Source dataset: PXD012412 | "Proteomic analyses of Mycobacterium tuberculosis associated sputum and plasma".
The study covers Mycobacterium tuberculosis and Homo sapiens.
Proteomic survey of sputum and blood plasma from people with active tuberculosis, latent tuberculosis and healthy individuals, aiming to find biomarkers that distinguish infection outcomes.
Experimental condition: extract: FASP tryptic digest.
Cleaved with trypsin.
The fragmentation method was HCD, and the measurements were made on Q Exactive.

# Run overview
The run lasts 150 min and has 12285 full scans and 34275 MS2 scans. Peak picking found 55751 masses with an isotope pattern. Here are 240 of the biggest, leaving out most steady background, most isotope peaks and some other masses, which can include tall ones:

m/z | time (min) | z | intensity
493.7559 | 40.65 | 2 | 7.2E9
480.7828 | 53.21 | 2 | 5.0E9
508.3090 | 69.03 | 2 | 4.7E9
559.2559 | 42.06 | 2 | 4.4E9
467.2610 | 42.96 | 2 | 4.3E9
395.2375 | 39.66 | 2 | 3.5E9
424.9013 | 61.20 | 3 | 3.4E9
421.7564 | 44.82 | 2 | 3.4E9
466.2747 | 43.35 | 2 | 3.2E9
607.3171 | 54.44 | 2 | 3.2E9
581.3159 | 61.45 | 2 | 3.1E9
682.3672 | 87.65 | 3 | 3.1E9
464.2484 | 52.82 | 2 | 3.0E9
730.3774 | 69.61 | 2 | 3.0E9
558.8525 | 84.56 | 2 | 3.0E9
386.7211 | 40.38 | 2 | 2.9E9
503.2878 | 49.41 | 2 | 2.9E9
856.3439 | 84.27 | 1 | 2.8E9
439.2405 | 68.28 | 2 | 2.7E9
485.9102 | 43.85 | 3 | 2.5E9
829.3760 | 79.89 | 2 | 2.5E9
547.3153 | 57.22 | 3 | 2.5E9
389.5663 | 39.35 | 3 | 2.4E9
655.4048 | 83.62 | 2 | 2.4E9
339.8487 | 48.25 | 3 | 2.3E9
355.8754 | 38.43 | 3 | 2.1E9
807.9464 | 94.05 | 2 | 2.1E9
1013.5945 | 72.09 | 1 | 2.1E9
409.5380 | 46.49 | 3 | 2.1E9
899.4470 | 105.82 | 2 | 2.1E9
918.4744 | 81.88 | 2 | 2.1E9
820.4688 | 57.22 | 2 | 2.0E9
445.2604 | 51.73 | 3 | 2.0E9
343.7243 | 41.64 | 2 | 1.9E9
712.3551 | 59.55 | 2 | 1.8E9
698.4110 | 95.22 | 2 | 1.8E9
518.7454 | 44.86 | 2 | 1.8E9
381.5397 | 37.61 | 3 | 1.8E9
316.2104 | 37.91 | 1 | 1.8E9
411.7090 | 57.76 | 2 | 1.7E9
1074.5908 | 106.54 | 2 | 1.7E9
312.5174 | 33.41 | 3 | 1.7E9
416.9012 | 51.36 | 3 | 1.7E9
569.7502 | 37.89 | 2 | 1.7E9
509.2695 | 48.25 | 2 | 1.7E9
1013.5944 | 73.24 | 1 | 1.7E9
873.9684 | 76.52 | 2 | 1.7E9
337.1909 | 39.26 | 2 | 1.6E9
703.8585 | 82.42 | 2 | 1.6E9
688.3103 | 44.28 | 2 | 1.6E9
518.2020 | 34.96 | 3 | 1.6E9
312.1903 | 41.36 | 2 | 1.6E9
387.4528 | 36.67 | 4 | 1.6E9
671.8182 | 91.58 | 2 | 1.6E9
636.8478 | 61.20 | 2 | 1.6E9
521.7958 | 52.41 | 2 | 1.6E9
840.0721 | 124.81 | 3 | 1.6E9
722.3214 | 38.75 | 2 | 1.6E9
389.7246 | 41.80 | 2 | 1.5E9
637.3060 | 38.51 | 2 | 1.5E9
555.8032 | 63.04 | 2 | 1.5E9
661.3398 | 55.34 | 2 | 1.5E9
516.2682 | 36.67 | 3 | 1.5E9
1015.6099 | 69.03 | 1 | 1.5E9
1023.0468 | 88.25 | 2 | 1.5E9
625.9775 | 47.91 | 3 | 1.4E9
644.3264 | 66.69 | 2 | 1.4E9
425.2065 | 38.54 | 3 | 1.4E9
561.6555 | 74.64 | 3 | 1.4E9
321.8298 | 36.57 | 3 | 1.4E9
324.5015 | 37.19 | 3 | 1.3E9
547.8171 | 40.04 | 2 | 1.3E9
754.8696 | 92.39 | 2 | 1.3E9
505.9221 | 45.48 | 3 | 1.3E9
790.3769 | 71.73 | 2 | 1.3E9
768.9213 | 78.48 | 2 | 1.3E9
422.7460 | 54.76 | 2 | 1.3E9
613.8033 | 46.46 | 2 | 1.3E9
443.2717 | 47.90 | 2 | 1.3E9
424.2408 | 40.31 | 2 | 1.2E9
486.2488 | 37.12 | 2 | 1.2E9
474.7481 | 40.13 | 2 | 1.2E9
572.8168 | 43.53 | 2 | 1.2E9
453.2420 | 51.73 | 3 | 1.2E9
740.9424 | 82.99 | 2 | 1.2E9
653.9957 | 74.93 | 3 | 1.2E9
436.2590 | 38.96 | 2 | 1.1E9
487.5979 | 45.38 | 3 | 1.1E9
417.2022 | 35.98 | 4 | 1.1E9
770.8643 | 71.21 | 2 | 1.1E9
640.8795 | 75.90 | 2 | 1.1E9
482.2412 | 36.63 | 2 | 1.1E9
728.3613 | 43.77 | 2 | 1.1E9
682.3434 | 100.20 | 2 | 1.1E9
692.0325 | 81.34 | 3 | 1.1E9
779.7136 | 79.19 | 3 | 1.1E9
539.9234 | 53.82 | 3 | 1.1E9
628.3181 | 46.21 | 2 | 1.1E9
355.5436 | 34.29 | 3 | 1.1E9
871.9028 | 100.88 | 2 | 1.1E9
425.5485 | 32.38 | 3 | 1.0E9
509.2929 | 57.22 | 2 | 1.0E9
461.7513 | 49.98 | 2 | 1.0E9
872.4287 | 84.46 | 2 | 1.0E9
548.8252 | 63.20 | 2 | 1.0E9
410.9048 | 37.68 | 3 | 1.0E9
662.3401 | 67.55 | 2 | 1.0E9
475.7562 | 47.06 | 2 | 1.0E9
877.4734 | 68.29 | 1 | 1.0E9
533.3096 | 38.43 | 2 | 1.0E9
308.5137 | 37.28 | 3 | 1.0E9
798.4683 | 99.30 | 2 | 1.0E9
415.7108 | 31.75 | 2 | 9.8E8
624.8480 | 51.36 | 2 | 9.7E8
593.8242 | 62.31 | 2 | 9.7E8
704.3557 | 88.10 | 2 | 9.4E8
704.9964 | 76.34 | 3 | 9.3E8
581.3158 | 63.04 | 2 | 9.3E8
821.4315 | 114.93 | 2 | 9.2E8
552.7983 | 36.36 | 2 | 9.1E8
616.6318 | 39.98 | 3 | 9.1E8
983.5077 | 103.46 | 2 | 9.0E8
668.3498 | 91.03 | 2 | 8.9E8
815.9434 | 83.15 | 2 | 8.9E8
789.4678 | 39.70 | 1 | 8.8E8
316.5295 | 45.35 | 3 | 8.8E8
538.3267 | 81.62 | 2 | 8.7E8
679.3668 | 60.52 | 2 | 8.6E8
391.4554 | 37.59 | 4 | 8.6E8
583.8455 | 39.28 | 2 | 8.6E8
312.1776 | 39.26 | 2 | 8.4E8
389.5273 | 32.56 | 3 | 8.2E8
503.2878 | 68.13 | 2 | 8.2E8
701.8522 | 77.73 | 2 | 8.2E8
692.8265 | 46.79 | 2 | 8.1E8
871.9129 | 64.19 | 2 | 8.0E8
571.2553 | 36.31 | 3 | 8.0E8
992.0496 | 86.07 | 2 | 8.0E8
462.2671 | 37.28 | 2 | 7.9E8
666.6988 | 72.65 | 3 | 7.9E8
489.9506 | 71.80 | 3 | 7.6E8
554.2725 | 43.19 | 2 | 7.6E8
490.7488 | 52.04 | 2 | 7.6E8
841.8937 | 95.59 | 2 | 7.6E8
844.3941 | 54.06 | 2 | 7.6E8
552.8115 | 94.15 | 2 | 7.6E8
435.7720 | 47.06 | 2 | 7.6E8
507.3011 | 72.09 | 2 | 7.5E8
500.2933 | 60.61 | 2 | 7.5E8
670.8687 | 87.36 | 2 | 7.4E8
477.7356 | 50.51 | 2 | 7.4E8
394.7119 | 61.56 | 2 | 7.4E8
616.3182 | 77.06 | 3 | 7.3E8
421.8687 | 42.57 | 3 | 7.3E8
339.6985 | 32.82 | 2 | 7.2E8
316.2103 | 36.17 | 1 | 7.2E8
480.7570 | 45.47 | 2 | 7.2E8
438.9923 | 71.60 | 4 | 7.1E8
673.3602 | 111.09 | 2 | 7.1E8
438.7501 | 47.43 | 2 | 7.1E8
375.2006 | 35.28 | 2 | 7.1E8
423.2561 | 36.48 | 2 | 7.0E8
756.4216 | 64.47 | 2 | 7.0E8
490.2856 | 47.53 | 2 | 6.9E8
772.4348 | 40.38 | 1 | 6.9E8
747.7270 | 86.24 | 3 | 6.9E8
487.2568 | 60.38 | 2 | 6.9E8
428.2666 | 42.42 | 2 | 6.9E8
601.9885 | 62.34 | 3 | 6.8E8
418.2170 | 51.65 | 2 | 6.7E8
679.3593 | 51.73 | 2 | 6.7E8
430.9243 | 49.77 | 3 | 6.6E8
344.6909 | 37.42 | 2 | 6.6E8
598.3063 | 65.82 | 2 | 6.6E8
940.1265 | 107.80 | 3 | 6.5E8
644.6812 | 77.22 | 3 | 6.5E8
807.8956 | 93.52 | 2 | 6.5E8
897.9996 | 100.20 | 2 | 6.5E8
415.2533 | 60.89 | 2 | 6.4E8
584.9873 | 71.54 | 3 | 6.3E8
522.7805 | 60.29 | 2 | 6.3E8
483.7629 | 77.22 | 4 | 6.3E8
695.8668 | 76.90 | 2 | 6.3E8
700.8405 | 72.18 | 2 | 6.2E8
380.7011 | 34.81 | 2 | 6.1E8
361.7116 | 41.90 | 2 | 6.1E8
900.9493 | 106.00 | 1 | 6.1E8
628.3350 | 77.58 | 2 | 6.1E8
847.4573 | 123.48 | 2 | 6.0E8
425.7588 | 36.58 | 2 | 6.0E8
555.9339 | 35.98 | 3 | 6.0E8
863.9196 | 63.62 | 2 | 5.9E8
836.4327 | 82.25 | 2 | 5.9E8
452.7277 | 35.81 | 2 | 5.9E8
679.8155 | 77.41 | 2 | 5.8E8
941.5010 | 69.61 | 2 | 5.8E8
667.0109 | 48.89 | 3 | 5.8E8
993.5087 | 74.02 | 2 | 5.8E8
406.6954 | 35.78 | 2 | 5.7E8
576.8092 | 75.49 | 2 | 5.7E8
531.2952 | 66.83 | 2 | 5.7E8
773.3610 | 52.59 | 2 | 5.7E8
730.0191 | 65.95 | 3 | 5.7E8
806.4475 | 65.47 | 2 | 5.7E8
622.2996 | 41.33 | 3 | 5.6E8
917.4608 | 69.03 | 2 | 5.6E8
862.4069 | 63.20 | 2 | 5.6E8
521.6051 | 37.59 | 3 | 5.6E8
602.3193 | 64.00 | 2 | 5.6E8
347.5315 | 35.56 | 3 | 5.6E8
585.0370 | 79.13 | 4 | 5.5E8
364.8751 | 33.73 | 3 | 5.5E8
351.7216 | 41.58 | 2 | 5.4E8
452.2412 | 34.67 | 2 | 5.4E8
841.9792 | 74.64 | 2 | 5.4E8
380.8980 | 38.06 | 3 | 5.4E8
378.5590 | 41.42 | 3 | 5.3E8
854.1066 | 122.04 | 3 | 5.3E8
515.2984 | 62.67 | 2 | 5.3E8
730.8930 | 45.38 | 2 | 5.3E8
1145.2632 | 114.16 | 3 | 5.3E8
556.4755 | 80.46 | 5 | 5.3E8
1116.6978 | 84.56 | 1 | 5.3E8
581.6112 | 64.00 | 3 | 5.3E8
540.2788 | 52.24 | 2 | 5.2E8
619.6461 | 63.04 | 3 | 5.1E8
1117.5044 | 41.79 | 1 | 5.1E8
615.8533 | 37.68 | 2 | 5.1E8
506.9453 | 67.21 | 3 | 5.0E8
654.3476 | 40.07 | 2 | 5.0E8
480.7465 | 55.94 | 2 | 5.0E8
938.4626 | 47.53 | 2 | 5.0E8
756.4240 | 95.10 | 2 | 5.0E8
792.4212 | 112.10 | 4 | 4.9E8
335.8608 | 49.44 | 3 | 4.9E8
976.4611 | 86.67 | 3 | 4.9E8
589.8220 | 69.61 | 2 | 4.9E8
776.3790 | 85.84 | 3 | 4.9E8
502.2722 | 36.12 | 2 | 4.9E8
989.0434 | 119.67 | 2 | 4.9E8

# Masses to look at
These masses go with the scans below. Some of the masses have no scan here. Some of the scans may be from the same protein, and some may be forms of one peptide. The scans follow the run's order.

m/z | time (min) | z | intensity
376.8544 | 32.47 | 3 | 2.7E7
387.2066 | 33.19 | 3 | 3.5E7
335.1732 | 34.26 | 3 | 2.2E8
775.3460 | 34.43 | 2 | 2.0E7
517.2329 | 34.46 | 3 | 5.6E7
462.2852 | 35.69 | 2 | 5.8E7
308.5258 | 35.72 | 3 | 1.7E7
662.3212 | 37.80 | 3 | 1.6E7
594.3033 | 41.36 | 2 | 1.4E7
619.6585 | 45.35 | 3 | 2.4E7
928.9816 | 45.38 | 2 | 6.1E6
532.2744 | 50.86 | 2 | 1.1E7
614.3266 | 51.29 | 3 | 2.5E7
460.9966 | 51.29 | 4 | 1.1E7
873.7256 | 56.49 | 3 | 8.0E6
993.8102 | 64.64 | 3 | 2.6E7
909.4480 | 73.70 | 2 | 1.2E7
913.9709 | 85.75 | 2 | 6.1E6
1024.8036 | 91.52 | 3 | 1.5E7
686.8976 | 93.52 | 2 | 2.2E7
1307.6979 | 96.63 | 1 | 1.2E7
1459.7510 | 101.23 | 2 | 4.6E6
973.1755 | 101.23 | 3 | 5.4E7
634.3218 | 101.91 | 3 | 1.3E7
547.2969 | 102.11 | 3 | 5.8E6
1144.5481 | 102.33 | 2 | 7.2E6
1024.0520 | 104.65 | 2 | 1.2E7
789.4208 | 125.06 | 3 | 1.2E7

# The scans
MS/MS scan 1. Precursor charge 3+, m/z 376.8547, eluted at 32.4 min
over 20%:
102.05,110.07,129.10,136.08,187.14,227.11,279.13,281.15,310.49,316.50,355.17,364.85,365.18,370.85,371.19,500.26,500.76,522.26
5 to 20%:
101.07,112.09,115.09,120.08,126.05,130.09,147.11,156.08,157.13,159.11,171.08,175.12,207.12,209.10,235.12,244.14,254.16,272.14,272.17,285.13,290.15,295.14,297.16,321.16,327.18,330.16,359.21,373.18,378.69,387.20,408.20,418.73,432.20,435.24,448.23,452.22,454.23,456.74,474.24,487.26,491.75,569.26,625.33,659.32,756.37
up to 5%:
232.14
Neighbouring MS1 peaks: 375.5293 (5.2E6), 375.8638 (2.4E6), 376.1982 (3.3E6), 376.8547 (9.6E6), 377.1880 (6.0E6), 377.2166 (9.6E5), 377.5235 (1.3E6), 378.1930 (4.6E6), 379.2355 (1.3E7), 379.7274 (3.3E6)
Peak annotations:
| m/z | ion |
|---|---|
| 279.13 | y2 |
| 435.24 | y3 |
| 522.26 | y4 |
| 659.32 | y5 |
| 330.16 | y5(2+) |
| 756.37 | y6 |
| 378.69 | y6(2+) |
| 456.74 | y7(2+) |
| 500.26 | y8(2+) |
| 373.18 | b3 |
| 474.24 | b8(2+) |
| 321.16 | y5-18(2+) |
| 448.23 | y7-17(2+) |
| 491.75 | y8-17(2+) |
| 355.17 | b3-18 |
| 452.22 | b4-18 |
| 295.14 | b5-18(2+) |
| 102.05 | a1 |
| 370.85 | precursor-18(3+) |
| 207.12 | internal-PH-28 |
| 235.12 | internal-PH |
| 244.14 | internal-SR |
| 254.16 | internal-RP |
| 110.07 | imm H |
| 112.09 | imm R-17 |
| 136.08 | imm Y |
| 371.19 | precursor-18(3+) iso1 |
| 500.76 | y8(2+) iso1 |
Putative IDs: {"ESRPHSRPY": 0.99}
Source protein: Cathepsin G (CTSG, P08311)

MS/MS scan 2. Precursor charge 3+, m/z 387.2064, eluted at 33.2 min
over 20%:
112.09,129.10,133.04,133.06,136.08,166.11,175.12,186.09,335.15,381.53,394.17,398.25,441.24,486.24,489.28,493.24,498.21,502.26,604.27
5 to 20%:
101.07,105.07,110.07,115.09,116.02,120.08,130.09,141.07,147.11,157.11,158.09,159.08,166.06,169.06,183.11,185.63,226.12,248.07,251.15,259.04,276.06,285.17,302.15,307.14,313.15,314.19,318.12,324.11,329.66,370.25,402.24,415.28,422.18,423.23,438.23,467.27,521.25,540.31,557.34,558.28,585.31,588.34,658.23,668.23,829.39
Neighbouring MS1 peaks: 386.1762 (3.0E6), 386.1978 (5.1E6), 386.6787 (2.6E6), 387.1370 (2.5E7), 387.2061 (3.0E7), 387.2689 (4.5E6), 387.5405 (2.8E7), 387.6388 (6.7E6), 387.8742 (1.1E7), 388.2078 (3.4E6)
Peak annotations:
| m/z | ion |
|---|---|
| 175.12 | y1 |
| 166.11 | y2(2+) |
| 438.23 | y7(2+) |
| 502.26 | y8(2+) |
| 285.17 | b2 |
| 398.25 | b3 |
| 558.28 | b4 |
| 829.39 | b7 |
| 157.11 | y1-18 |
| 158.09 | y1-17 |
| 314.19 | y2-17 |
| 486.24 | y4-17 |
| 585.31 | y5-17 |
| 370.25 | a3 |
| 381.53 | precursor-17(3+) |
| 101.07 | imm Q |
| 112.09 | imm R-17 |
| 133.04 | imm C(cam) |
Putative IDs: {"RQIC[Carbamidomethyl]VGDRR": 0.99}
Source protein: Cathepsin G (CTSG, P08311)

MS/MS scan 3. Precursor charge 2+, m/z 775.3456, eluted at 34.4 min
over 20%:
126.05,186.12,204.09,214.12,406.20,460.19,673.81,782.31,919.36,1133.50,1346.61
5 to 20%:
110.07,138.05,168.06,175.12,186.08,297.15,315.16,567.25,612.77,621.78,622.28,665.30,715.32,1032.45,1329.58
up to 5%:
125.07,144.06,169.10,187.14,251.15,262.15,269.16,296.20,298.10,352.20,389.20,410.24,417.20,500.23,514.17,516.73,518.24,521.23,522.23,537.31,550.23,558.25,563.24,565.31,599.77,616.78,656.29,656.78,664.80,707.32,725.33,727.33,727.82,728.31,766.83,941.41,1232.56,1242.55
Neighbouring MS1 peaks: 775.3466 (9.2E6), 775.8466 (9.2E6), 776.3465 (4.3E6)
Peak annotations:
| m/z | ion |
|---|---|
| 175.12 | y1 |
| 262.15 | y2 |
| 406.20 | y4 |
| 521.23 | y5 |
| 622.28 | y6 |
| 782.31 | y7 |
| 919.36 | y8 |
| 460.19 | y8(2+) |
| 1032.45 | y9 |
| 516.73 | y9(2+) |
| 1133.50 | y10 |
| 567.25 | y10(2+) |
| 1232.56 | y11 |
| 616.78 | y11(2+) |
| 417.20 | b2 |
| 518.24 | b3 |
| 558.25 | y10-18(2+) |
| 500.23 | b3-18 |
| 389.20 | a2 |
| 766.83 | precursor-17(2+) |
| 352.20 | internal-TLH |
| 514.17 | internal-HC[Carbamidomethyl]TD |
| 110.07 | imm H |
Putative IDs: {"N[HexNAc]VTLHC[Carbamidomethyl]TDGSSR": 0.90}
Source protein: Mucin-5AC (MUC5AC, P98088)

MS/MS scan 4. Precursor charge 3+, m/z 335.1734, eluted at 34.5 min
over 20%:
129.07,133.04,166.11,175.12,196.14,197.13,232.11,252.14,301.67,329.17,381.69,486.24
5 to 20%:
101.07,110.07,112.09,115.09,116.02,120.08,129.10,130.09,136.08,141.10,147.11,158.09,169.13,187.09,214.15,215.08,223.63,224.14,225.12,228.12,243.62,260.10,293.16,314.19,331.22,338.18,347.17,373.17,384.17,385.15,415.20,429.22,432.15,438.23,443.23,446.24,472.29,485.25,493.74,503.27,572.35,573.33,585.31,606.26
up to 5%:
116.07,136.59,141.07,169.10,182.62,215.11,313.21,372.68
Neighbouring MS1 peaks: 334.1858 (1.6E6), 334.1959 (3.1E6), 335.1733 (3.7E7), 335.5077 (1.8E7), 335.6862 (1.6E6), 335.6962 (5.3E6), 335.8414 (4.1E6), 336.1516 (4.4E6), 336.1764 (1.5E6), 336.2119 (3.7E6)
Relative to scan 2, the neutral mass is about 156.10 Da lighter. The peaks in common include that scan's y1, y2(2+) and y7(2+).
Peak annotations:
| m/z | ion |
|---|---|
| 175.12 | y1 |
| 331.22 | y2 |
| 166.11 | y2(2+) |
| 223.63 | y3(2+) |
| 503.27 | y4 |
| 252.14 | y4(2+) |
| 301.67 | y5(2+) |
| 381.69 | y6(2+) |
| 438.23 | y7(2+) |
| 415.20 | b7(2+) |
| 158.09 | y1-17 |
| 313.21 | y2-18 |
| 314.19 | y2-17 |
| 429.22 | y3-17 |
| 215.11 | y3-17(2+) |
| 485.25 | y4-18 |
| 486.24 | y4-17 |
| 243.62 | y4-17(2+) |
| 585.31 | y5-17 |
| 293.16 | y5-17(2+) |
| 372.68 | y6-18(2+) |
| 373.17 | y6-17(2+) |
| 224.14 | b2-18 |
| 225.12 | b2-17 |
| 384.17 | b3-18 |
| 385.15 | b3-17 |
| 101.07 | a1 |
| 214.15 | a2 |
| 329.17 | precursor-18(3+) |
| 232.11 | internal-C[Carbamidomethyl]V-28 |
| 260.10 | internal-C[Carbamidomethyl]V |
| 432.15 | internal-C[Carbamidomethyl]VGD |
| 112.09 | imm R-17 |
| 133.04 | imm C(cam) |
Putative IDs: {"QIC[Carbamidomethyl]VGDRR": 0.99}
Source protein: Cathepsin G (CTSG, P08311)

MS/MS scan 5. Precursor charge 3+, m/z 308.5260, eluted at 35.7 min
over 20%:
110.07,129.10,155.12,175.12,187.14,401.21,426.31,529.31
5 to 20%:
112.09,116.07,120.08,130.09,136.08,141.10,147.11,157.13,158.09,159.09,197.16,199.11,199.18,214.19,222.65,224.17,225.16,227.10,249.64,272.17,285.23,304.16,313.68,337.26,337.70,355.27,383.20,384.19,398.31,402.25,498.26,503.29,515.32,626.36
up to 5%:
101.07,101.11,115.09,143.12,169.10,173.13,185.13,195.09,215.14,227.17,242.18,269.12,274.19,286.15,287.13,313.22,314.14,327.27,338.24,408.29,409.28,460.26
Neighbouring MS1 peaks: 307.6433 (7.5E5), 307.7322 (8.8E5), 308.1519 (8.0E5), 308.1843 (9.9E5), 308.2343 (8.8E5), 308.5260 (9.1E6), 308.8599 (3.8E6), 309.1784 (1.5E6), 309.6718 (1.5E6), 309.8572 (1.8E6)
Peak annotations:
| m/z | ion |
|---|---|
| 175.12 | y1 |
| 304.16 | y2 |
| 401.21 | y3 |
| 498.26 | y4 |
| 249.64 | y4(2+) |
| 242.18 | b2 |
| 355.27 | b3 |
| 426.31 | b4 |
| 158.09 | y1-17 |
| 286.15 | y2-18 |
| 287.13 | y2-17 |
| 383.20 | y3-18 |
| 384.19 | y3-17 |
| 224.17 | b2-18 |
| 225.16 | b2-17 |
| 337.26 | b3-18 |
| 338.24 | b3-17 |
| 408.29 | b4-18 |
| 409.28 | b4-17 |
| 101.11 | a1 |
| 214.19 | a2 |
| 327.27 | a3 |
| 398.31 | a4 |
| 141.10 | internal-AP-28 |
| 157.13 | internal-IA-28 |
| 169.10 | internal-AP |
| 185.13 | internal-IA |
| 199.11 | internal-PE-28 |
| 199.18 | internal-II-28 |
| 227.10 | internal-PE |
| 227.17 | internal-II |
| 112.09 | imm R-17 |
Putative IDs: {"KIIAPPER": 0.99}
Source protein: Actin, cytoplasmic 2 (ACTG1, P63261) (or a close relative)

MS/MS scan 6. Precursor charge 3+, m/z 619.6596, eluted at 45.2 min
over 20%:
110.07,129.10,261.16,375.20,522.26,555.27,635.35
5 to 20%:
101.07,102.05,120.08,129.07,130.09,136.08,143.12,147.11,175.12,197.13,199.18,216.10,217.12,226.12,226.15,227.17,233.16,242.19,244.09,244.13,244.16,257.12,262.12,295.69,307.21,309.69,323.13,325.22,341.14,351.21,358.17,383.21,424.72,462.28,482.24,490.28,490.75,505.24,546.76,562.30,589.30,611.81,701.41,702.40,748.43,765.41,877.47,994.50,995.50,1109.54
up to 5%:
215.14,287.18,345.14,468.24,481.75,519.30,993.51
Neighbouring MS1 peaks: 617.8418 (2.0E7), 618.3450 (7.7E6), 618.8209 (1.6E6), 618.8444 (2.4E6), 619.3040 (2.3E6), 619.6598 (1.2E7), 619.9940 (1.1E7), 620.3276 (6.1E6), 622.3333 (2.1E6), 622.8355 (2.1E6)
Peak annotations:
| m/z | ion |
|---|---|
| 147.11 | y1 |
| 261.16 | y2 |
| 375.20 | y3 |
| 522.26 | y4 |
| 635.35 | y5 |
| 748.43 | y6 |
| 877.47 | y7 |
| 226.15 | b2 |
| 325.22 | b3 |
| 462.28 | b4 |
| 519.30 | b5 |
| 309.69 | b6(2+) |
| 765.41 | b7 |
| 383.21 | b7(2+) |
| 490.75 | b9(2+) |
| 1109.54 | b10 |
| 555.27 | b10(2+) |
| 611.81 | b11(2+) |
| 129.10 | y1-18 |
| 130.09 | y1-17 |
| 244.13 | y2-17 |
| 358.17 | y3-17 |
| 505.24 | y4-17 |
| 307.21 | b3-18 |
| 701.41 | b7-64 |
| 424.72 | b8-18(2+) |
| 481.75 | b9-18(2+) |
| 482.24 | b9-17(2+) |
| 546.76 | b10-17(2+) |
| 197.13 | internal-PV |
| 199.18 | internal-II-28 |
| 216.10 | internal-TN |
| 227.17 | internal-II |
| 244.09 | internal-NE |
| 262.12 | internal-FN |
| 345.14 | internal-TNE |
| 102.05 | imm E |
| 110.07 | imm H |
| 120.08 | imm F |
Putative IDs: {"KPVHGVM[Oxidation]TNEIIFNNK": 0.99}
Source protein: Mucin-5AC (MUC5AC, P98088)

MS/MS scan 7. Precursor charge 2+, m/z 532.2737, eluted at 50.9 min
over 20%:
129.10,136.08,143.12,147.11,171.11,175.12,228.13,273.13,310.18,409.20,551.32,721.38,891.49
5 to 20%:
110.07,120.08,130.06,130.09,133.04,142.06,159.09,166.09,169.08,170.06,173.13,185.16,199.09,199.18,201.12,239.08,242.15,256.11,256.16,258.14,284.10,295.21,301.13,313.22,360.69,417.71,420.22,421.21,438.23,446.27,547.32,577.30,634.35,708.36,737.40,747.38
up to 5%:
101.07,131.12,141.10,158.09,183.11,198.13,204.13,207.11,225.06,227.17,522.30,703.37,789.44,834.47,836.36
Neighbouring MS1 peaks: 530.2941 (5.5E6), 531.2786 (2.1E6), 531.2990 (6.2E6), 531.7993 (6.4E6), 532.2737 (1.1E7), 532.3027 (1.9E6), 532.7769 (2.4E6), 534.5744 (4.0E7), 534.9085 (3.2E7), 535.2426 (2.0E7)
Peak annotations: nothing assigned
Putative IDs: unknown

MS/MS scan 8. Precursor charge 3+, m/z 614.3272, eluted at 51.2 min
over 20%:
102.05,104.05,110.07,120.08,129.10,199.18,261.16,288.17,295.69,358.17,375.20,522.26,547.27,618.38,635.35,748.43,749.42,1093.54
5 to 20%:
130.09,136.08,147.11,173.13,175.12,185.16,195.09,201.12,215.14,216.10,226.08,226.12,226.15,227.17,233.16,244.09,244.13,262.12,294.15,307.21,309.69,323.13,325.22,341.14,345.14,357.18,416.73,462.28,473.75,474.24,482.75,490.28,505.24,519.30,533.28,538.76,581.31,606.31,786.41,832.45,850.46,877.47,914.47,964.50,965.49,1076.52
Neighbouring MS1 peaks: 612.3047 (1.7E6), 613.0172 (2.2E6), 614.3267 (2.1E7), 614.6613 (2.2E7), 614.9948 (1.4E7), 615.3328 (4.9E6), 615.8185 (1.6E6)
Against scan 6, this peptide measures about 16.00 Da lighter. Shared peaks include scan 6's b6(2+), y1, y2, y3, y4, y5, y6 and y7. Shifted by that mass, divided by the ion's charge: scan 6's b9(2+) to 482.75, b10 to 1093.54, b10(2+) to 547.27.
Peak annotations:
| m/z | ion |
|---|---|
| 147.11 | y1 |
| 261.16 | y2 |
| 375.20 | y3 |
| 522.26 | y4 |
| 635.35 | y5 |
| 748.43 | y6 |
| 877.47 | y7 |
| 226.15 | b2 |
| 325.22 | b3 |
| 462.28 | b4 |
| 519.30 | b5 |
| 309.69 | b6(2+) |
| 850.46 | b8 |
| 964.50 | b9 |
| 482.75 | b9(2+) |
| 1093.54 | b10 |
| 547.27 | b10(2+) |
| 129.10 | y1-18 |
| 130.09 | y1-17 |
| 244.13 | y2-17 |
| 358.17 | y3-17 |
| 505.24 | y4-17 |
| 307.21 | b3-18 |
| 832.45 | b8-18 |
| 416.73 | b8-18(2+) |
| 473.75 | b9-18(2+) |
| 474.24 | b9-17(2+) |
| 1076.52 | b10-17 |
| 538.76 | b10-17(2+) |
| 195.09 | internal-HG |
| 199.18 | internal-II-28 |
| 216.10 | internal-TN |
| 226.08 | internal-NE-18 |
| 227.17 | internal-II |
| 244.09 | internal-NE |
| 262.12 | internal-FN |
| 294.15 | internal-VHG |
| 345.14 | internal-TNE |
| 357.18 | internal-NEI |
| 102.05 | imm E |
| 104.05 | imm M |
| 110.07 | imm H |
| 120.08 | imm F |
Putative IDs: {"KPVHGVMTNEIIFNNK": 0.99}
Source protein: Mucin-5AC (MUC5AC, P98088)

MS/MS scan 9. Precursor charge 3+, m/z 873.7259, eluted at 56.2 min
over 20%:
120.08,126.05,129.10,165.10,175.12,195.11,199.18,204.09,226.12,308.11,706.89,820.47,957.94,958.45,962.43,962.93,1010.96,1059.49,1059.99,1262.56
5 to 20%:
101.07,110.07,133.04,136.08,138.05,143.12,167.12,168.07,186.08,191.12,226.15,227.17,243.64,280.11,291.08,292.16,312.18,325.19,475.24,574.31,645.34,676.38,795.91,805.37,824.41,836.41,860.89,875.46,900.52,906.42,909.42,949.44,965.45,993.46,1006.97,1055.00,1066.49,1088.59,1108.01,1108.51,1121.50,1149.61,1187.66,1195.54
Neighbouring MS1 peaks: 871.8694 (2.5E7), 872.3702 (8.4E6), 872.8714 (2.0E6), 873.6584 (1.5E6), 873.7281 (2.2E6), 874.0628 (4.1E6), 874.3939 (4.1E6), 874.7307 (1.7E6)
Peak annotations:
| m/z | ion |
|---|---|
| 175.12 | y1 |
| 312.18 | y2 |
| 475.24 | y3 |
| 574.31 | y4 |
| 645.34 | y5 |
| 805.37 | y6 |
| 906.42 | y7 |
| 993.46 | y8 |
| 1121.50 | y9 |
| 962.43 | y14(2+) |
| 1010.96 | y15(2+) |
| 1059.49 | y16(2+) |
| 1108.01 | y17(2+) |
| 308.11 | b2 |
| 280.11 | a2 |
| 292.16 | internal-PPP |
| 101.07 | imm Q |
| 110.07 | imm H |
| 120.08 | imm F |
| 133.04 | imm C(cam) |
| 136.08 | imm Y |
| 962.93 | y14(2+) iso1 |
| 1059.99 | y16(2+) iso1 |
| 1108.51 | y17(2+) iso1 |
Putative IDs: {"FC[Carbamidomethyl]PPPPPPYQN[HexNAc]QSTC[Carbamidomethyl]AVYHR": 0.85}
Source protein: Mucin-5AC (MUC5AC, P98088)

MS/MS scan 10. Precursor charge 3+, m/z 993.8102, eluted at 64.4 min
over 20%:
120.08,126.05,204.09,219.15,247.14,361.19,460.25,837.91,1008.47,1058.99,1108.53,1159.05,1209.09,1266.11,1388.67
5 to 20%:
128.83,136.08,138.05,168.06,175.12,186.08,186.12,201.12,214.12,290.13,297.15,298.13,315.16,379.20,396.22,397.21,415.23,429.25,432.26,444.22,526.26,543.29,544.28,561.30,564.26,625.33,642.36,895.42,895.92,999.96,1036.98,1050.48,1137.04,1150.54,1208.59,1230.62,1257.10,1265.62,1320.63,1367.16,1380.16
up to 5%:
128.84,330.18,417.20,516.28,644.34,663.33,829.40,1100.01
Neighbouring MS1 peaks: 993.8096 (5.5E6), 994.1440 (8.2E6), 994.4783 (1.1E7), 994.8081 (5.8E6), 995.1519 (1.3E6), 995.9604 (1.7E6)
Peak annotations:
| m/z | ion |
|---|---|
| 175.12 | y1 |
| 1230.62 | y11 |
| 837.91 | y14(2+) |
| 895.42 | y15(2+) |
| 1008.47 | y17(2+) |
| 1058.99 | y18(2+) |
| 1108.53 | y19(2+) |
| 1159.05 | y20(2+) |
| 1208.59 | y21(2+) |
| 247.14 | b2 |
| 564.26 | b3 |
| 663.33 | b4 |
| 186.12 | y3-18(2+) |
| 829.40 | y14-17(2+) |
| 999.96 | y17-17(2+) |
| 1050.48 | y18-17(2+) |
| 1100.01 | y19-17(2+) |
| 1150.54 | y20-17(2+) |
| 219.15 | a2 |
| 201.12 | internal-VT |
| 214.12 | internal-NV |
| 417.20 | internal-VN[HexNAc] |
| 120.08 | imm F |
| 895.92 | y15(2+) iso1 |
| 1209.09 | y21(2+) iso1 |
Putative IDs: {"FVN[HexNAc]VTVTPEDQC[Carbamidomethyl]RPNNVC[Carbamidomethyl]TGVLTR": 0.40}
Source protein: Azurocidin (AZU1, P20160), if the peptide is right

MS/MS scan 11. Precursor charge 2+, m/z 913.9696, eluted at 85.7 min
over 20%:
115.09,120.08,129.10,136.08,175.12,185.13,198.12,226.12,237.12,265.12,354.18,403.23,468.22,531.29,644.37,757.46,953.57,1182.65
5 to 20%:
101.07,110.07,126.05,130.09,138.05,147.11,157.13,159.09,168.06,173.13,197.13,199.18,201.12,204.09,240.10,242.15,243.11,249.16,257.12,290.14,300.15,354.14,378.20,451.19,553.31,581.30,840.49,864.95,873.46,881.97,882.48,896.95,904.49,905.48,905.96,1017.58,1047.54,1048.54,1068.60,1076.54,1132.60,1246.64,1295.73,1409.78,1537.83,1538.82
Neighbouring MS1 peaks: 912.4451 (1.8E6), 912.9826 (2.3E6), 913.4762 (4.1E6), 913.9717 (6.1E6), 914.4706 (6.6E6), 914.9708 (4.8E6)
Peak annotations:
| m/z | ion |
|---|---|
| 175.12 | y1 |
| 290.14 | y2 |
| 403.23 | y3 |
| 531.29 | y4 |
| 644.37 | y5 |
| 757.46 | y6 |
| 904.49 | y7 |
| 1017.58 | y8 |
| 1132.60 | y9 |
| 1246.64 | y10 |
| 226.12 | b2 |
| 354.18 | b3 |
| 468.22 | b4 |
| 581.30 | b5 |
| 840.49 | y7-64 |
| 953.57 | y8-64 |
| 1068.60 | y9-64 |
| 1182.65 | y10-64 |
| 1295.73 | y11-64 |
| 1409.78 | y12-64 |
| 1537.83 | y13-64 |
| 451.19 | b4-17 |
| 198.12 | a2 |
| 553.31 | a5 |
| 881.97 | precursor-64(2+) |
| 242.15 | internal-LQ |
| 243.11 | internal-QN |
| 257.12 | internal-QQ |
| 101.07 | imm Q |
| 882.48 | precursor-64(2+) iso1 |
| 1538.82 | y13-64 iso1 |
Putative IDs: {"PQQNLNDLM[Oxidation]LLQLDR": 0.99}
Source protein: Azurocidin (AZU1, P20160)

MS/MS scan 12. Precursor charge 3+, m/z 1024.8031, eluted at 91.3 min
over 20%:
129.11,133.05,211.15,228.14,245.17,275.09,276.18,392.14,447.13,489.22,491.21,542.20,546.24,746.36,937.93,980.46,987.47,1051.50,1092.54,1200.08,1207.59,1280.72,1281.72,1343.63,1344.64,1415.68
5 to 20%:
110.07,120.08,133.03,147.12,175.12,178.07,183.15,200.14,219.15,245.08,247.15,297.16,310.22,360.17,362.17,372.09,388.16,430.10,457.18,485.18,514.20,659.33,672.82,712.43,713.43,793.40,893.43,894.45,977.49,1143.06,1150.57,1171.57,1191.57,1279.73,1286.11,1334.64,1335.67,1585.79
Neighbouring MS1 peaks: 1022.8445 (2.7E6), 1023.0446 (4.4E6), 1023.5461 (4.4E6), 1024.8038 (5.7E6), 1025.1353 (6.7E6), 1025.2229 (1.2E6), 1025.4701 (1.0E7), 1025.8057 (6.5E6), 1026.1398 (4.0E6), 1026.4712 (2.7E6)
Peak annotations:
| m/z | ion |
|---|---|
| 489.22 | y4 |
| 546.24 | y5 |
| 659.33 | y6 |
| 746.36 | y7 |
| 893.43 | y8 |
| 980.46 | y9 |
| 1051.50 | y10 |
| 1150.57 | y11 |
| 1207.59 | y12 |
| 1344.64 | y13 |
| 672.82 | y13(2+) |
| 1415.68 | y14 |
| 1585.79 | y16 |
| 793.40 | y16(2+) |
| 937.93 | y18(2+) |
| 987.47 | y19(2+) |
| 1092.54 | y21(2+) |
| 1143.06 | y22(2+) |
| 1171.57 | y23(2+) |
| 1200.08 | y24(2+) |
| 1286.11 | y26(2+) |
| 388.16 | b4 |
| 1191.57 | y24-17(2+) |
| 485.18 | b5-17 |
| 542.20 | b6-17 |
| 360.17 | a4 |
| 447.13 | internal-C[Carbamidomethyl]NGD |
Putative IDs: {"GGIC[Carbamidomethyl]NGDGGTPLVC[Carbamidomethyl]EGLAHGVASFSLGPC[Carbamidomethyl]GR": 0.99}
Source protein: Azurocidin (AZU1, P20160)

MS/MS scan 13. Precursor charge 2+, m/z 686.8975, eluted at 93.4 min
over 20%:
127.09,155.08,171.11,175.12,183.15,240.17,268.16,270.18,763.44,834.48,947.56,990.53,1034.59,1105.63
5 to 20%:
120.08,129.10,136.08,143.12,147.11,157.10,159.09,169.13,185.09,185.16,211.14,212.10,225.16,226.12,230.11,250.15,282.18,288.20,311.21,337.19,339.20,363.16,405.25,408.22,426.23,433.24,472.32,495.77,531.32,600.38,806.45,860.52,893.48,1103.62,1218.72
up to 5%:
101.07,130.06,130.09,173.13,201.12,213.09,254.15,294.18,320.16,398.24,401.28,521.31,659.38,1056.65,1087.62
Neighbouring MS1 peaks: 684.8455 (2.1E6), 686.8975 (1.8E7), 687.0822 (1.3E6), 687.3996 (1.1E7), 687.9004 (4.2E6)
Peak annotations:
| m/z | ion |
|---|---|
| 175.12 | y1 |
| 531.32 | y5 |
| 659.38 | y6 |
| 806.45 | y7 |
| 893.48 | y8 |
| 990.53 | y9 |
| 495.77 | y9(2+) |
| 1103.62 | y10 |
| 171.11 | b2 |
| 270.18 | b3 |
| 143.12 | a2 |
| 363.16 | internal-SFQ |
| 101.07 | imm Q |
| 120.08 | imm F |
Putative IDs: {"GIVIPSFQALTAR": 0.99}
Source protein: Apolipoprotein B-100 (APOB, P04114)

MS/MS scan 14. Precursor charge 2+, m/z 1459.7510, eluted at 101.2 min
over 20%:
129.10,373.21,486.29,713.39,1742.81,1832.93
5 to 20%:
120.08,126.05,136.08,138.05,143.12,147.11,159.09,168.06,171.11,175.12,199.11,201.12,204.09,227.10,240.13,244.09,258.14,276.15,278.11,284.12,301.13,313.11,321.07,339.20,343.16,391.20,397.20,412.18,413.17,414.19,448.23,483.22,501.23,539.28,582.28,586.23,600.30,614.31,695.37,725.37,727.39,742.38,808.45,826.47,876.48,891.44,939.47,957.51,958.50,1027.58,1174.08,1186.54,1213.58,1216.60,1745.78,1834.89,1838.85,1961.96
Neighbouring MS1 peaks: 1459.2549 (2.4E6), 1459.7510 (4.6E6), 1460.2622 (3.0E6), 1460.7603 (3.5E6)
Peak annotations:
| m/z | ion |
|---|---|
| 147.11 | y1 |
| 276.15 | y2 |
| 373.21 | y3 |
| 486.29 | y4 |
| 876.48 | y7 |
| 1832.93 | y17 |
| 171.11 | b2 |
| 414.19 | b4 |
| 501.23 | b5 |
| 600.30 | b6 |
| 713.39 | b7 |
| 826.47 | b8 |
| 957.51 | b9 |
| 129.10 | y1-18 |
| 483.22 | b5-18 |
| 582.28 | b6-18 |
| 695.37 | b7-18 |
| 808.45 | b8-18 |
| 143.12 | a2 |
| 258.14 | a3 |
| 199.11 | internal-PE-28 |
| 201.12 | internal-LS |
| 227.10 | internal-PE |
| 244.09 | internal-DQ |
| 278.11 | internal-YN |
| 284.12 | internal-PDA |
| 343.16 | internal-VDQ |
| 391.20 | internal-YNL |
| 413.17 | internal-PDAE |
| 136.08 | imm Y |
Putative IDs: {"AVDQSVLLMKPDAELSASSVYNLLPEK with an M+1 precursor": 0.50}
Source protein: Alpha-2-macroglobulin (A2M, P01023), if the peptide is right

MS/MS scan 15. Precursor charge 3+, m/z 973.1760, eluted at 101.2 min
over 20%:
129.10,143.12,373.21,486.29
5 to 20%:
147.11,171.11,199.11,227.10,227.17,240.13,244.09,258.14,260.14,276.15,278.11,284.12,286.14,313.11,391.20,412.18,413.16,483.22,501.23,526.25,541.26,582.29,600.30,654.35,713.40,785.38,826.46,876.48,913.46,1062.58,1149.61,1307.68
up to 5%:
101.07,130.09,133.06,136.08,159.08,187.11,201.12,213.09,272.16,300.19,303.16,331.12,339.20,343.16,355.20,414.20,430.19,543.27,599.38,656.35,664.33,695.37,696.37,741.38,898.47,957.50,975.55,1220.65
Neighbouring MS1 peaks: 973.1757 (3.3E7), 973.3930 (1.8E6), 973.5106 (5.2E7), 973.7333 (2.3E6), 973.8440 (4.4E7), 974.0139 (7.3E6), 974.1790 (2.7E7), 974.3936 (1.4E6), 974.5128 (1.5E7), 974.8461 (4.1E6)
Peak annotations:
| m/z | ion |
|---|---|
| 147.11 | y1 |
| 276.15 | y2 |
| 373.21 | y3 |
| 187.11 | y3(2+) |
| 486.29 | y4 |
| 599.38 | y5 |
| 300.19 | y5(2+) |
| 876.48 | y7 |
| 975.55 | y8 |
| 1062.58 | y9 |
| 1149.61 | y10 |
| 1220.65 | y11 |
| 1307.68 | y12 |
| 654.35 | y12(2+) |
| 171.11 | b2 |
| 286.14 | b3 |
| 414.20 | b4 |
| 501.23 | b5 |
| 600.30 | b6 |
| 826.46 | b8 |
| 957.50 | b9 |
| 129.10 | y1-18 |
| 130.09 | y1-17 |
| 355.20 | y3-18 |
| 483.22 | b5-18 |
| 582.29 | b6-18 |
| 695.37 | b7-18 |
| 143.12 | a2 |
| 258.14 | a3 |
| 159.08 | internal-SA |
| 199.11 | internal-PE-28 |
| 201.12 | internal-LS |
| 213.09 | internal-PD |
| 227.10 | internal-PE |
| 227.17 | internal-LL |
| 244.09 | internal-DQ |
| 260.14 | internal-MK |
| 272.16 | internal-LSA |
| 278.11 | internal-YN |
| 284.12 | internal-PDA |
| 313.11 | internal-DQS-18 |
| 331.12 | internal-DQS |
| 343.16 | internal-VDQ |
| 391.20 | internal-YNL |
| 413.16 | internal-PDAE |
| 430.19 | internal-VDQS |
| 526.25 | internal-PDAEL |
| 101.07 | imm Q |
| 136.08 | imm Y |
Putative IDs: {"AVDQSVLLMKPDAELSASSVYNLLPEK": 0.99}
Source protein: Alpha-2-macroglobulin (A2M, P01023)

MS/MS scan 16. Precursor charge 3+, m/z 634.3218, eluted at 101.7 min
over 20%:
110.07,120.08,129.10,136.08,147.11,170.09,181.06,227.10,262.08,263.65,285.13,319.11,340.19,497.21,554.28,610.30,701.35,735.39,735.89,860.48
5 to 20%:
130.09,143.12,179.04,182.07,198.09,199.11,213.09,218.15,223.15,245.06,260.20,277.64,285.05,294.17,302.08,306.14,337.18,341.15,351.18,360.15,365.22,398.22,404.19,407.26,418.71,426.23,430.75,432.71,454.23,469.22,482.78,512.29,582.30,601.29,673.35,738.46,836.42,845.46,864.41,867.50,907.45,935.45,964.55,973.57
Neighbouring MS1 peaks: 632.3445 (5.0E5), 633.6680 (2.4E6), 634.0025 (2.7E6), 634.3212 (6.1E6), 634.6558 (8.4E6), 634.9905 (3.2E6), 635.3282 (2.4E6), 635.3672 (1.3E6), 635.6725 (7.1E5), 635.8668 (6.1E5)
Peak annotations:
| m/z | ion |
|---|---|
| 147.11 | y1 |
| 260.20 | y2 |
| 407.26 | y3 |
| 860.48 | y7 |
| 430.75 | y7(2+) |
| 973.57 | y8 |
| 735.39 | y12(2+) |
| 262.08 | b2 |
| 319.11 | b3 |
| 129.10 | y1-18 |
| 130.09 | y1-17 |
| 198.09 | b2-64 |
| 245.06 | b2-17 |
| 302.08 | b3-17 |
| 340.19 | internal-IPE |
| 341.15 | internal-PEN |
| 360.15 | internal-PDF |
| 398.22 | internal-FHI |
| 454.23 | internal-IPEN |
| 497.21 | internal-PDFH |
| 601.29 | internal-PENLF |
| 610.30 | internal-PDFHI |
| 110.07 | imm H |
| 120.08 | imm F |
| 735.89 | y12(2+) iso1 |
Putative IDs: {"NM[Oxidation]GLPDFHIPENLFLK": 0.99}
Source protein: Apolipoprotein B-100 (APOB, P04114)

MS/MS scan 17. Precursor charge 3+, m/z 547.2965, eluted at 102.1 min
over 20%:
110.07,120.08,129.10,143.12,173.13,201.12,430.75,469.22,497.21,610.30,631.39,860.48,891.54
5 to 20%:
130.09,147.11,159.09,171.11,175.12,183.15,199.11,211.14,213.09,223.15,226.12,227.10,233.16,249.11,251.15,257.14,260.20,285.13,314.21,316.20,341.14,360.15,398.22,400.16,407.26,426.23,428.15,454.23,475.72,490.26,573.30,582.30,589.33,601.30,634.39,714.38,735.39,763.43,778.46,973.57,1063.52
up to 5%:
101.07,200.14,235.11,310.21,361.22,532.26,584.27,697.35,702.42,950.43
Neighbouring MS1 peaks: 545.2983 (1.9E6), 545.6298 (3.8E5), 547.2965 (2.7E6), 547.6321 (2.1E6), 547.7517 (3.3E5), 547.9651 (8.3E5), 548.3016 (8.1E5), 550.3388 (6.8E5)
Relative to scan 16, this peptide measures about 261.08 Da lighter. Recurring here: that scan's y1, y2, y3, y7, y7(2+), y8 and y12(2+).
Peak annotations:
| m/z | ion |
|---|---|
| 147.11 | y1 |
| 260.20 | y2 |
| 407.26 | y3 |
| 634.39 | y5 |
| 763.43 | y6 |
| 860.48 | y7 |
| 430.75 | y7(2+) |
| 973.57 | y8 |
| 735.39 | y12(2+) |
| 171.11 | b2 |
| 129.10 | y1-18 |
| 130.09 | y1-17 |
| 143.12 | a2 |
| 341.14 | internal-PEN |
| 360.15 | internal-PDF |
| 398.22 | internal-FHI |
| 400.16 | internal-DFH |
| 454.23 | internal-IPEN |
| 497.21 | internal-PDFH |
| 601.30 | internal-PENLF |
| 610.30 | internal-PDFHI |
| 714.38 | internal-PENLFL |
| 110.07 | imm H |
| 120.08 | imm F |
Putative IDs: {"GLPDFHIPENLFLK": 0.99}
Source protein: Apolipoprotein B-100 (APOB, P04114)

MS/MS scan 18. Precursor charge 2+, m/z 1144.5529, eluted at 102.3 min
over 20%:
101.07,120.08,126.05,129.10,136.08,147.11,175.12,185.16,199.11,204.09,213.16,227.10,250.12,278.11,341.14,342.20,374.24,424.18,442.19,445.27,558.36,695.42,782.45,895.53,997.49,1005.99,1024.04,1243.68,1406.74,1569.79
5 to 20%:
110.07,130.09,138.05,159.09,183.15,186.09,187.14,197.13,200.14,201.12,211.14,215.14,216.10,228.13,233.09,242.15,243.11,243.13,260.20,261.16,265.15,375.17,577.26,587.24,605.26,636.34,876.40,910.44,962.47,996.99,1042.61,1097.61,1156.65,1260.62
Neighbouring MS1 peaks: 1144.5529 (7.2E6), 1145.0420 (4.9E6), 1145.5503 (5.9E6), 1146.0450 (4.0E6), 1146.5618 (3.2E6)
Peak annotations:
| m/z | ion |
|---|---|
| 147.11 | y1 |
| 260.20 | y2 |
| 374.24 | y3 |
| 445.27 | y4 |
| 558.36 | y5 |
| 695.42 | y6 |
| 782.45 | y7 |
| 895.53 | y8 |
| 1042.61 | y9 |
| 1156.65 | y10 |
| 1243.68 | y11 |
| 1406.74 | y12 |
| 1569.79 | y13 |
| 1005.99 | y17(2+) |
| 278.11 | b2 |
| 375.17 | b3 |
| 129.10 | y1-18 |
| 130.09 | y1-17 |
| 996.99 | y17-18(2+) |
| 997.49 | y17-17(2+) |
| 250.12 | a2 |
| 199.11 | internal-PE-28 |
| 200.14 | internal-NI-28 |
| 201.12 | internal-IS |
| 216.10 | internal-NT |
| 227.10 | internal-PE |
| 228.13 | internal-NI |
| 261.16 | internal-FI |
| 341.14 | internal-PEN |
| 442.19 | internal-PENT |
| 605.26 | internal-PENTY |
| 110.07 | imm H |
| 120.08 | imm F |
| 136.08 | imm Y |
Putative IDs: {"NYPENTYYSNFISHLANIK": 0.95}
Source protein: Carbonic anhydrase 6 (CA6, P23280)

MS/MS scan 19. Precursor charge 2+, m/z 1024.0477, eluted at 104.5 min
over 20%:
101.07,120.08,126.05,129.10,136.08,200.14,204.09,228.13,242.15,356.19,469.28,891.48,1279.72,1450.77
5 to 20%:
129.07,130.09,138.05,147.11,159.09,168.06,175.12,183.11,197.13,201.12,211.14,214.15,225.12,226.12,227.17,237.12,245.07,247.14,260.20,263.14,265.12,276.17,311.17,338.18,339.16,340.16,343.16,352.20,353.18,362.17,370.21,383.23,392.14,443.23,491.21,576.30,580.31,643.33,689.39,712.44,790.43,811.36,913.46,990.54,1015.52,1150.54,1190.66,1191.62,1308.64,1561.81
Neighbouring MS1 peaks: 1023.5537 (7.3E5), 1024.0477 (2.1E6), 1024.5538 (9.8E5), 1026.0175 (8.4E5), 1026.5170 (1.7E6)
Peak annotations:
| m/z | ion |
|---|---|
| 147.11 | y1 |
| 260.20 | y2 |
| 576.30 | y5 |
| 689.39 | y6 |
| 790.43 | y7 |
| 891.48 | y8 |
| 990.54 | y9 |
| 1190.66 | y11 |
| 1450.77 | y13 |
| 228.13 | b2 |
| 356.19 | b3 |
| 469.28 | b4 |
| 129.10 | y1-18 |
| 130.09 | y1-17 |
| 1561.81 | y14-17 |
| 338.18 | b3-18 |
| 339.16 | b3-17 |
| 580.31 | b5-17 |
| 200.14 | a2 |
| 183.11 | internal-SL-18 |
| 201.12 | internal-SL |
| 214.15 | internal-LQ-28 |
| 226.12 | internal-QP |
| 242.15 | internal-LQ |
| 370.21 | internal-QLQ |
| 101.07 | imm Q |
| 136.08 | imm Y |
Putative IDs: {"NLQLQPYSLVTTLNSDLK": 0.99}
Source protein: Apolipoprotein B-100 (APOB, P04114)

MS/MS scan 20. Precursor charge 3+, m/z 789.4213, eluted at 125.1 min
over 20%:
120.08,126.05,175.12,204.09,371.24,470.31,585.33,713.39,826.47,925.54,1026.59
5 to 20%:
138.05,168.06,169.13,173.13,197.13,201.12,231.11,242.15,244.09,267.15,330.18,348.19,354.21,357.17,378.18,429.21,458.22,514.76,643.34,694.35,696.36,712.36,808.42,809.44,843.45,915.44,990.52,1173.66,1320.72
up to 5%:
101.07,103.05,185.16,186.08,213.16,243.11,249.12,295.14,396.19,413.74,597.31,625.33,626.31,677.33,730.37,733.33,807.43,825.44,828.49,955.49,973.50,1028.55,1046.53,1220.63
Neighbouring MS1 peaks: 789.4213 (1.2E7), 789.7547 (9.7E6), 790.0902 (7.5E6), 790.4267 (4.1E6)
Peak annotations:
| m/z | ion |
|---|---|
| 175.12 | y1 |
| 371.24 | y3 |
| 470.31 | y4 |
| 585.33 | y5 |
| 713.39 | y6 |
| 826.47 | y7 |
| 413.74 | y7(2+) |
| 925.54 | y8 |
| 1026.59 | y9 |
| 1173.66 | y10 |
| 1320.72 | y11 |
| 429.21 | b4 |
| 643.34 | b6 |
| 1046.53 | b8 |
| 354.21 | y3-17 |
| 696.36 | y6-17 |
| 348.19 | y6-18(2+) |
| 625.33 | b6-18 |
| 626.31 | b6-17 |
| 915.44 | b7-18 |
| 169.13 | internal-VP-28 |
| 173.13 | internal-TV-28 |
| 185.16 | internal-VL-28 |
| 197.13 | internal-VP |
| 201.12 | internal-TV |
| 213.16 | internal-VL |
| 231.11 | internal-FT-18 |
| 242.15 | internal-LQ |
| 243.11 | internal-NQ |
| 244.09 | internal-QD |
| 249.12 | internal-FT |
| 267.15 | internal-FF-28 |
| 295.14 | internal-FF |
| 357.17 | internal-LQD |
| 378.18 | internal-FFT-18 |
| 396.19 | internal-FFT |
| 101.07 | imm Q |
| 120.08 | imm F |
Putative IDs: {"VSNQTLS[HexNAc]LFFTVLQDVPVR": 0.60}
Source protein: Alpha-2-macroglobulin (A2M, P01023), if the peptide is right

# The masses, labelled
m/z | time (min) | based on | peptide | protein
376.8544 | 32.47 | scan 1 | ESRPHSRPY | CTSG
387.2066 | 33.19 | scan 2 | RQIC[Carbamidomethyl]VGDRR | CTSG
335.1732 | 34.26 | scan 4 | QIC[Carbamidomethyl]VGDRR | CTSG
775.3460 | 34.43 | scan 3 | N[HexNAc]VTLHC[Carbamidomethyl]TDGSSR | MUC5AC
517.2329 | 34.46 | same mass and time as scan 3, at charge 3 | N[HexNAc]VTLHC[Carbamidomethyl]TDGSSR | MUC5AC
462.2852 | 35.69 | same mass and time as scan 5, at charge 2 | KIIAPPER | ACTG1 (or a close relative)
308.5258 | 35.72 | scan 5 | KIIAPPER | ACTG1 (or a close relative)
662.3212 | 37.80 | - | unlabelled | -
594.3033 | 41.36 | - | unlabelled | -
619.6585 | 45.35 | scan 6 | KPVHGVM[Oxidation]TNEIIFNNK | MUC5AC
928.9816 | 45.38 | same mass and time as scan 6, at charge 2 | KPVHGVM[Oxidation]TNEIIFNNK | MUC5AC
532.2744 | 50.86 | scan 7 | unlabelled | -
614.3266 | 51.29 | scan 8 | KPVHGVMTNEIIFNNK | MUC5AC
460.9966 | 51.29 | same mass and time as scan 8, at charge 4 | KPVHGVMTNEIIFNNK | MUC5AC
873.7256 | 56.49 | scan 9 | FC[Carbamidomethyl]PPPPPPYQN[HexNAc]QSTC[Carbamidomethyl]AVYHR | MUC5AC
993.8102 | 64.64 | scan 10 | FVN[HexNAc]VTVTPEDQC[Carbamidomethyl]RPNNVC[Carbamidomethyl]TGVLTR (only a guess) | AZU1, if the peptide is right
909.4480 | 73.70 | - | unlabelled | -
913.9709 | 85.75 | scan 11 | PQQNLNDLM[Oxidation]LLQLDR | AZU1
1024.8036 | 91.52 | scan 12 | GGIC[Carbamidomethyl]NGDGGTPLVC[Carbamidomethyl]EGLAHGVASFSLGPC[Carbamidomethyl]GR | AZU1
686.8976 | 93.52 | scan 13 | GIVIPSFQALTAR | APOB
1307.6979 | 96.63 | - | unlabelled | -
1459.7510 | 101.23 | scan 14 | AVDQSVLLMKPDAELSASSVYNLLPEK with an M+1 precursor (only a guess) | A2M, if the peptide is right
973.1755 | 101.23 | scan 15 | AVDQSVLLMKPDAELSASSVYNLLPEK | A2M
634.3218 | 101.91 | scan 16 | NM[Oxidation]GLPDFHIPENLFLK | APOB
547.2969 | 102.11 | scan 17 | GLPDFHIPENLFLK | APOB
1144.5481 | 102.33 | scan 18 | NYPENTYYSNFISHLANIK | CA6
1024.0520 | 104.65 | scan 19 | NLQLQPYSLVTTLNSDLK | APOB
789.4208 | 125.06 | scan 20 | VSNQTLS[HexNAc]LFFTVLQDVPVR (uncertain) | A2M, if the peptide is right

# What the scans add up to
- Scans 1, 2 and 4: 3 peptides of Cathepsin G (CTSG, P08311). These scans cover residues 26-34 and 183-191 of its 255 residues.
- Scans 3, 6, 8 and 9: 3 peptides of Mucin-5AC (MUC5AC, P98088). These scans cover residues 4993-5008, 5518-5537 and 5591-5602 of its 5654 residues.
- Scans 11 and 12: 2 peptides of Azurocidin (AZU1, P20160). These scans cover residues 109-123 and 194-224 of its 251 residues. Scan 10 may belong here too.
- Scans 13, 16, 17 and 19: 4 peptides of Apolipoprotein B-100 (APOB, P04114). These scans cover residues 1265-1280, 1785-1802 and 3874-3886 of its 4563 residues.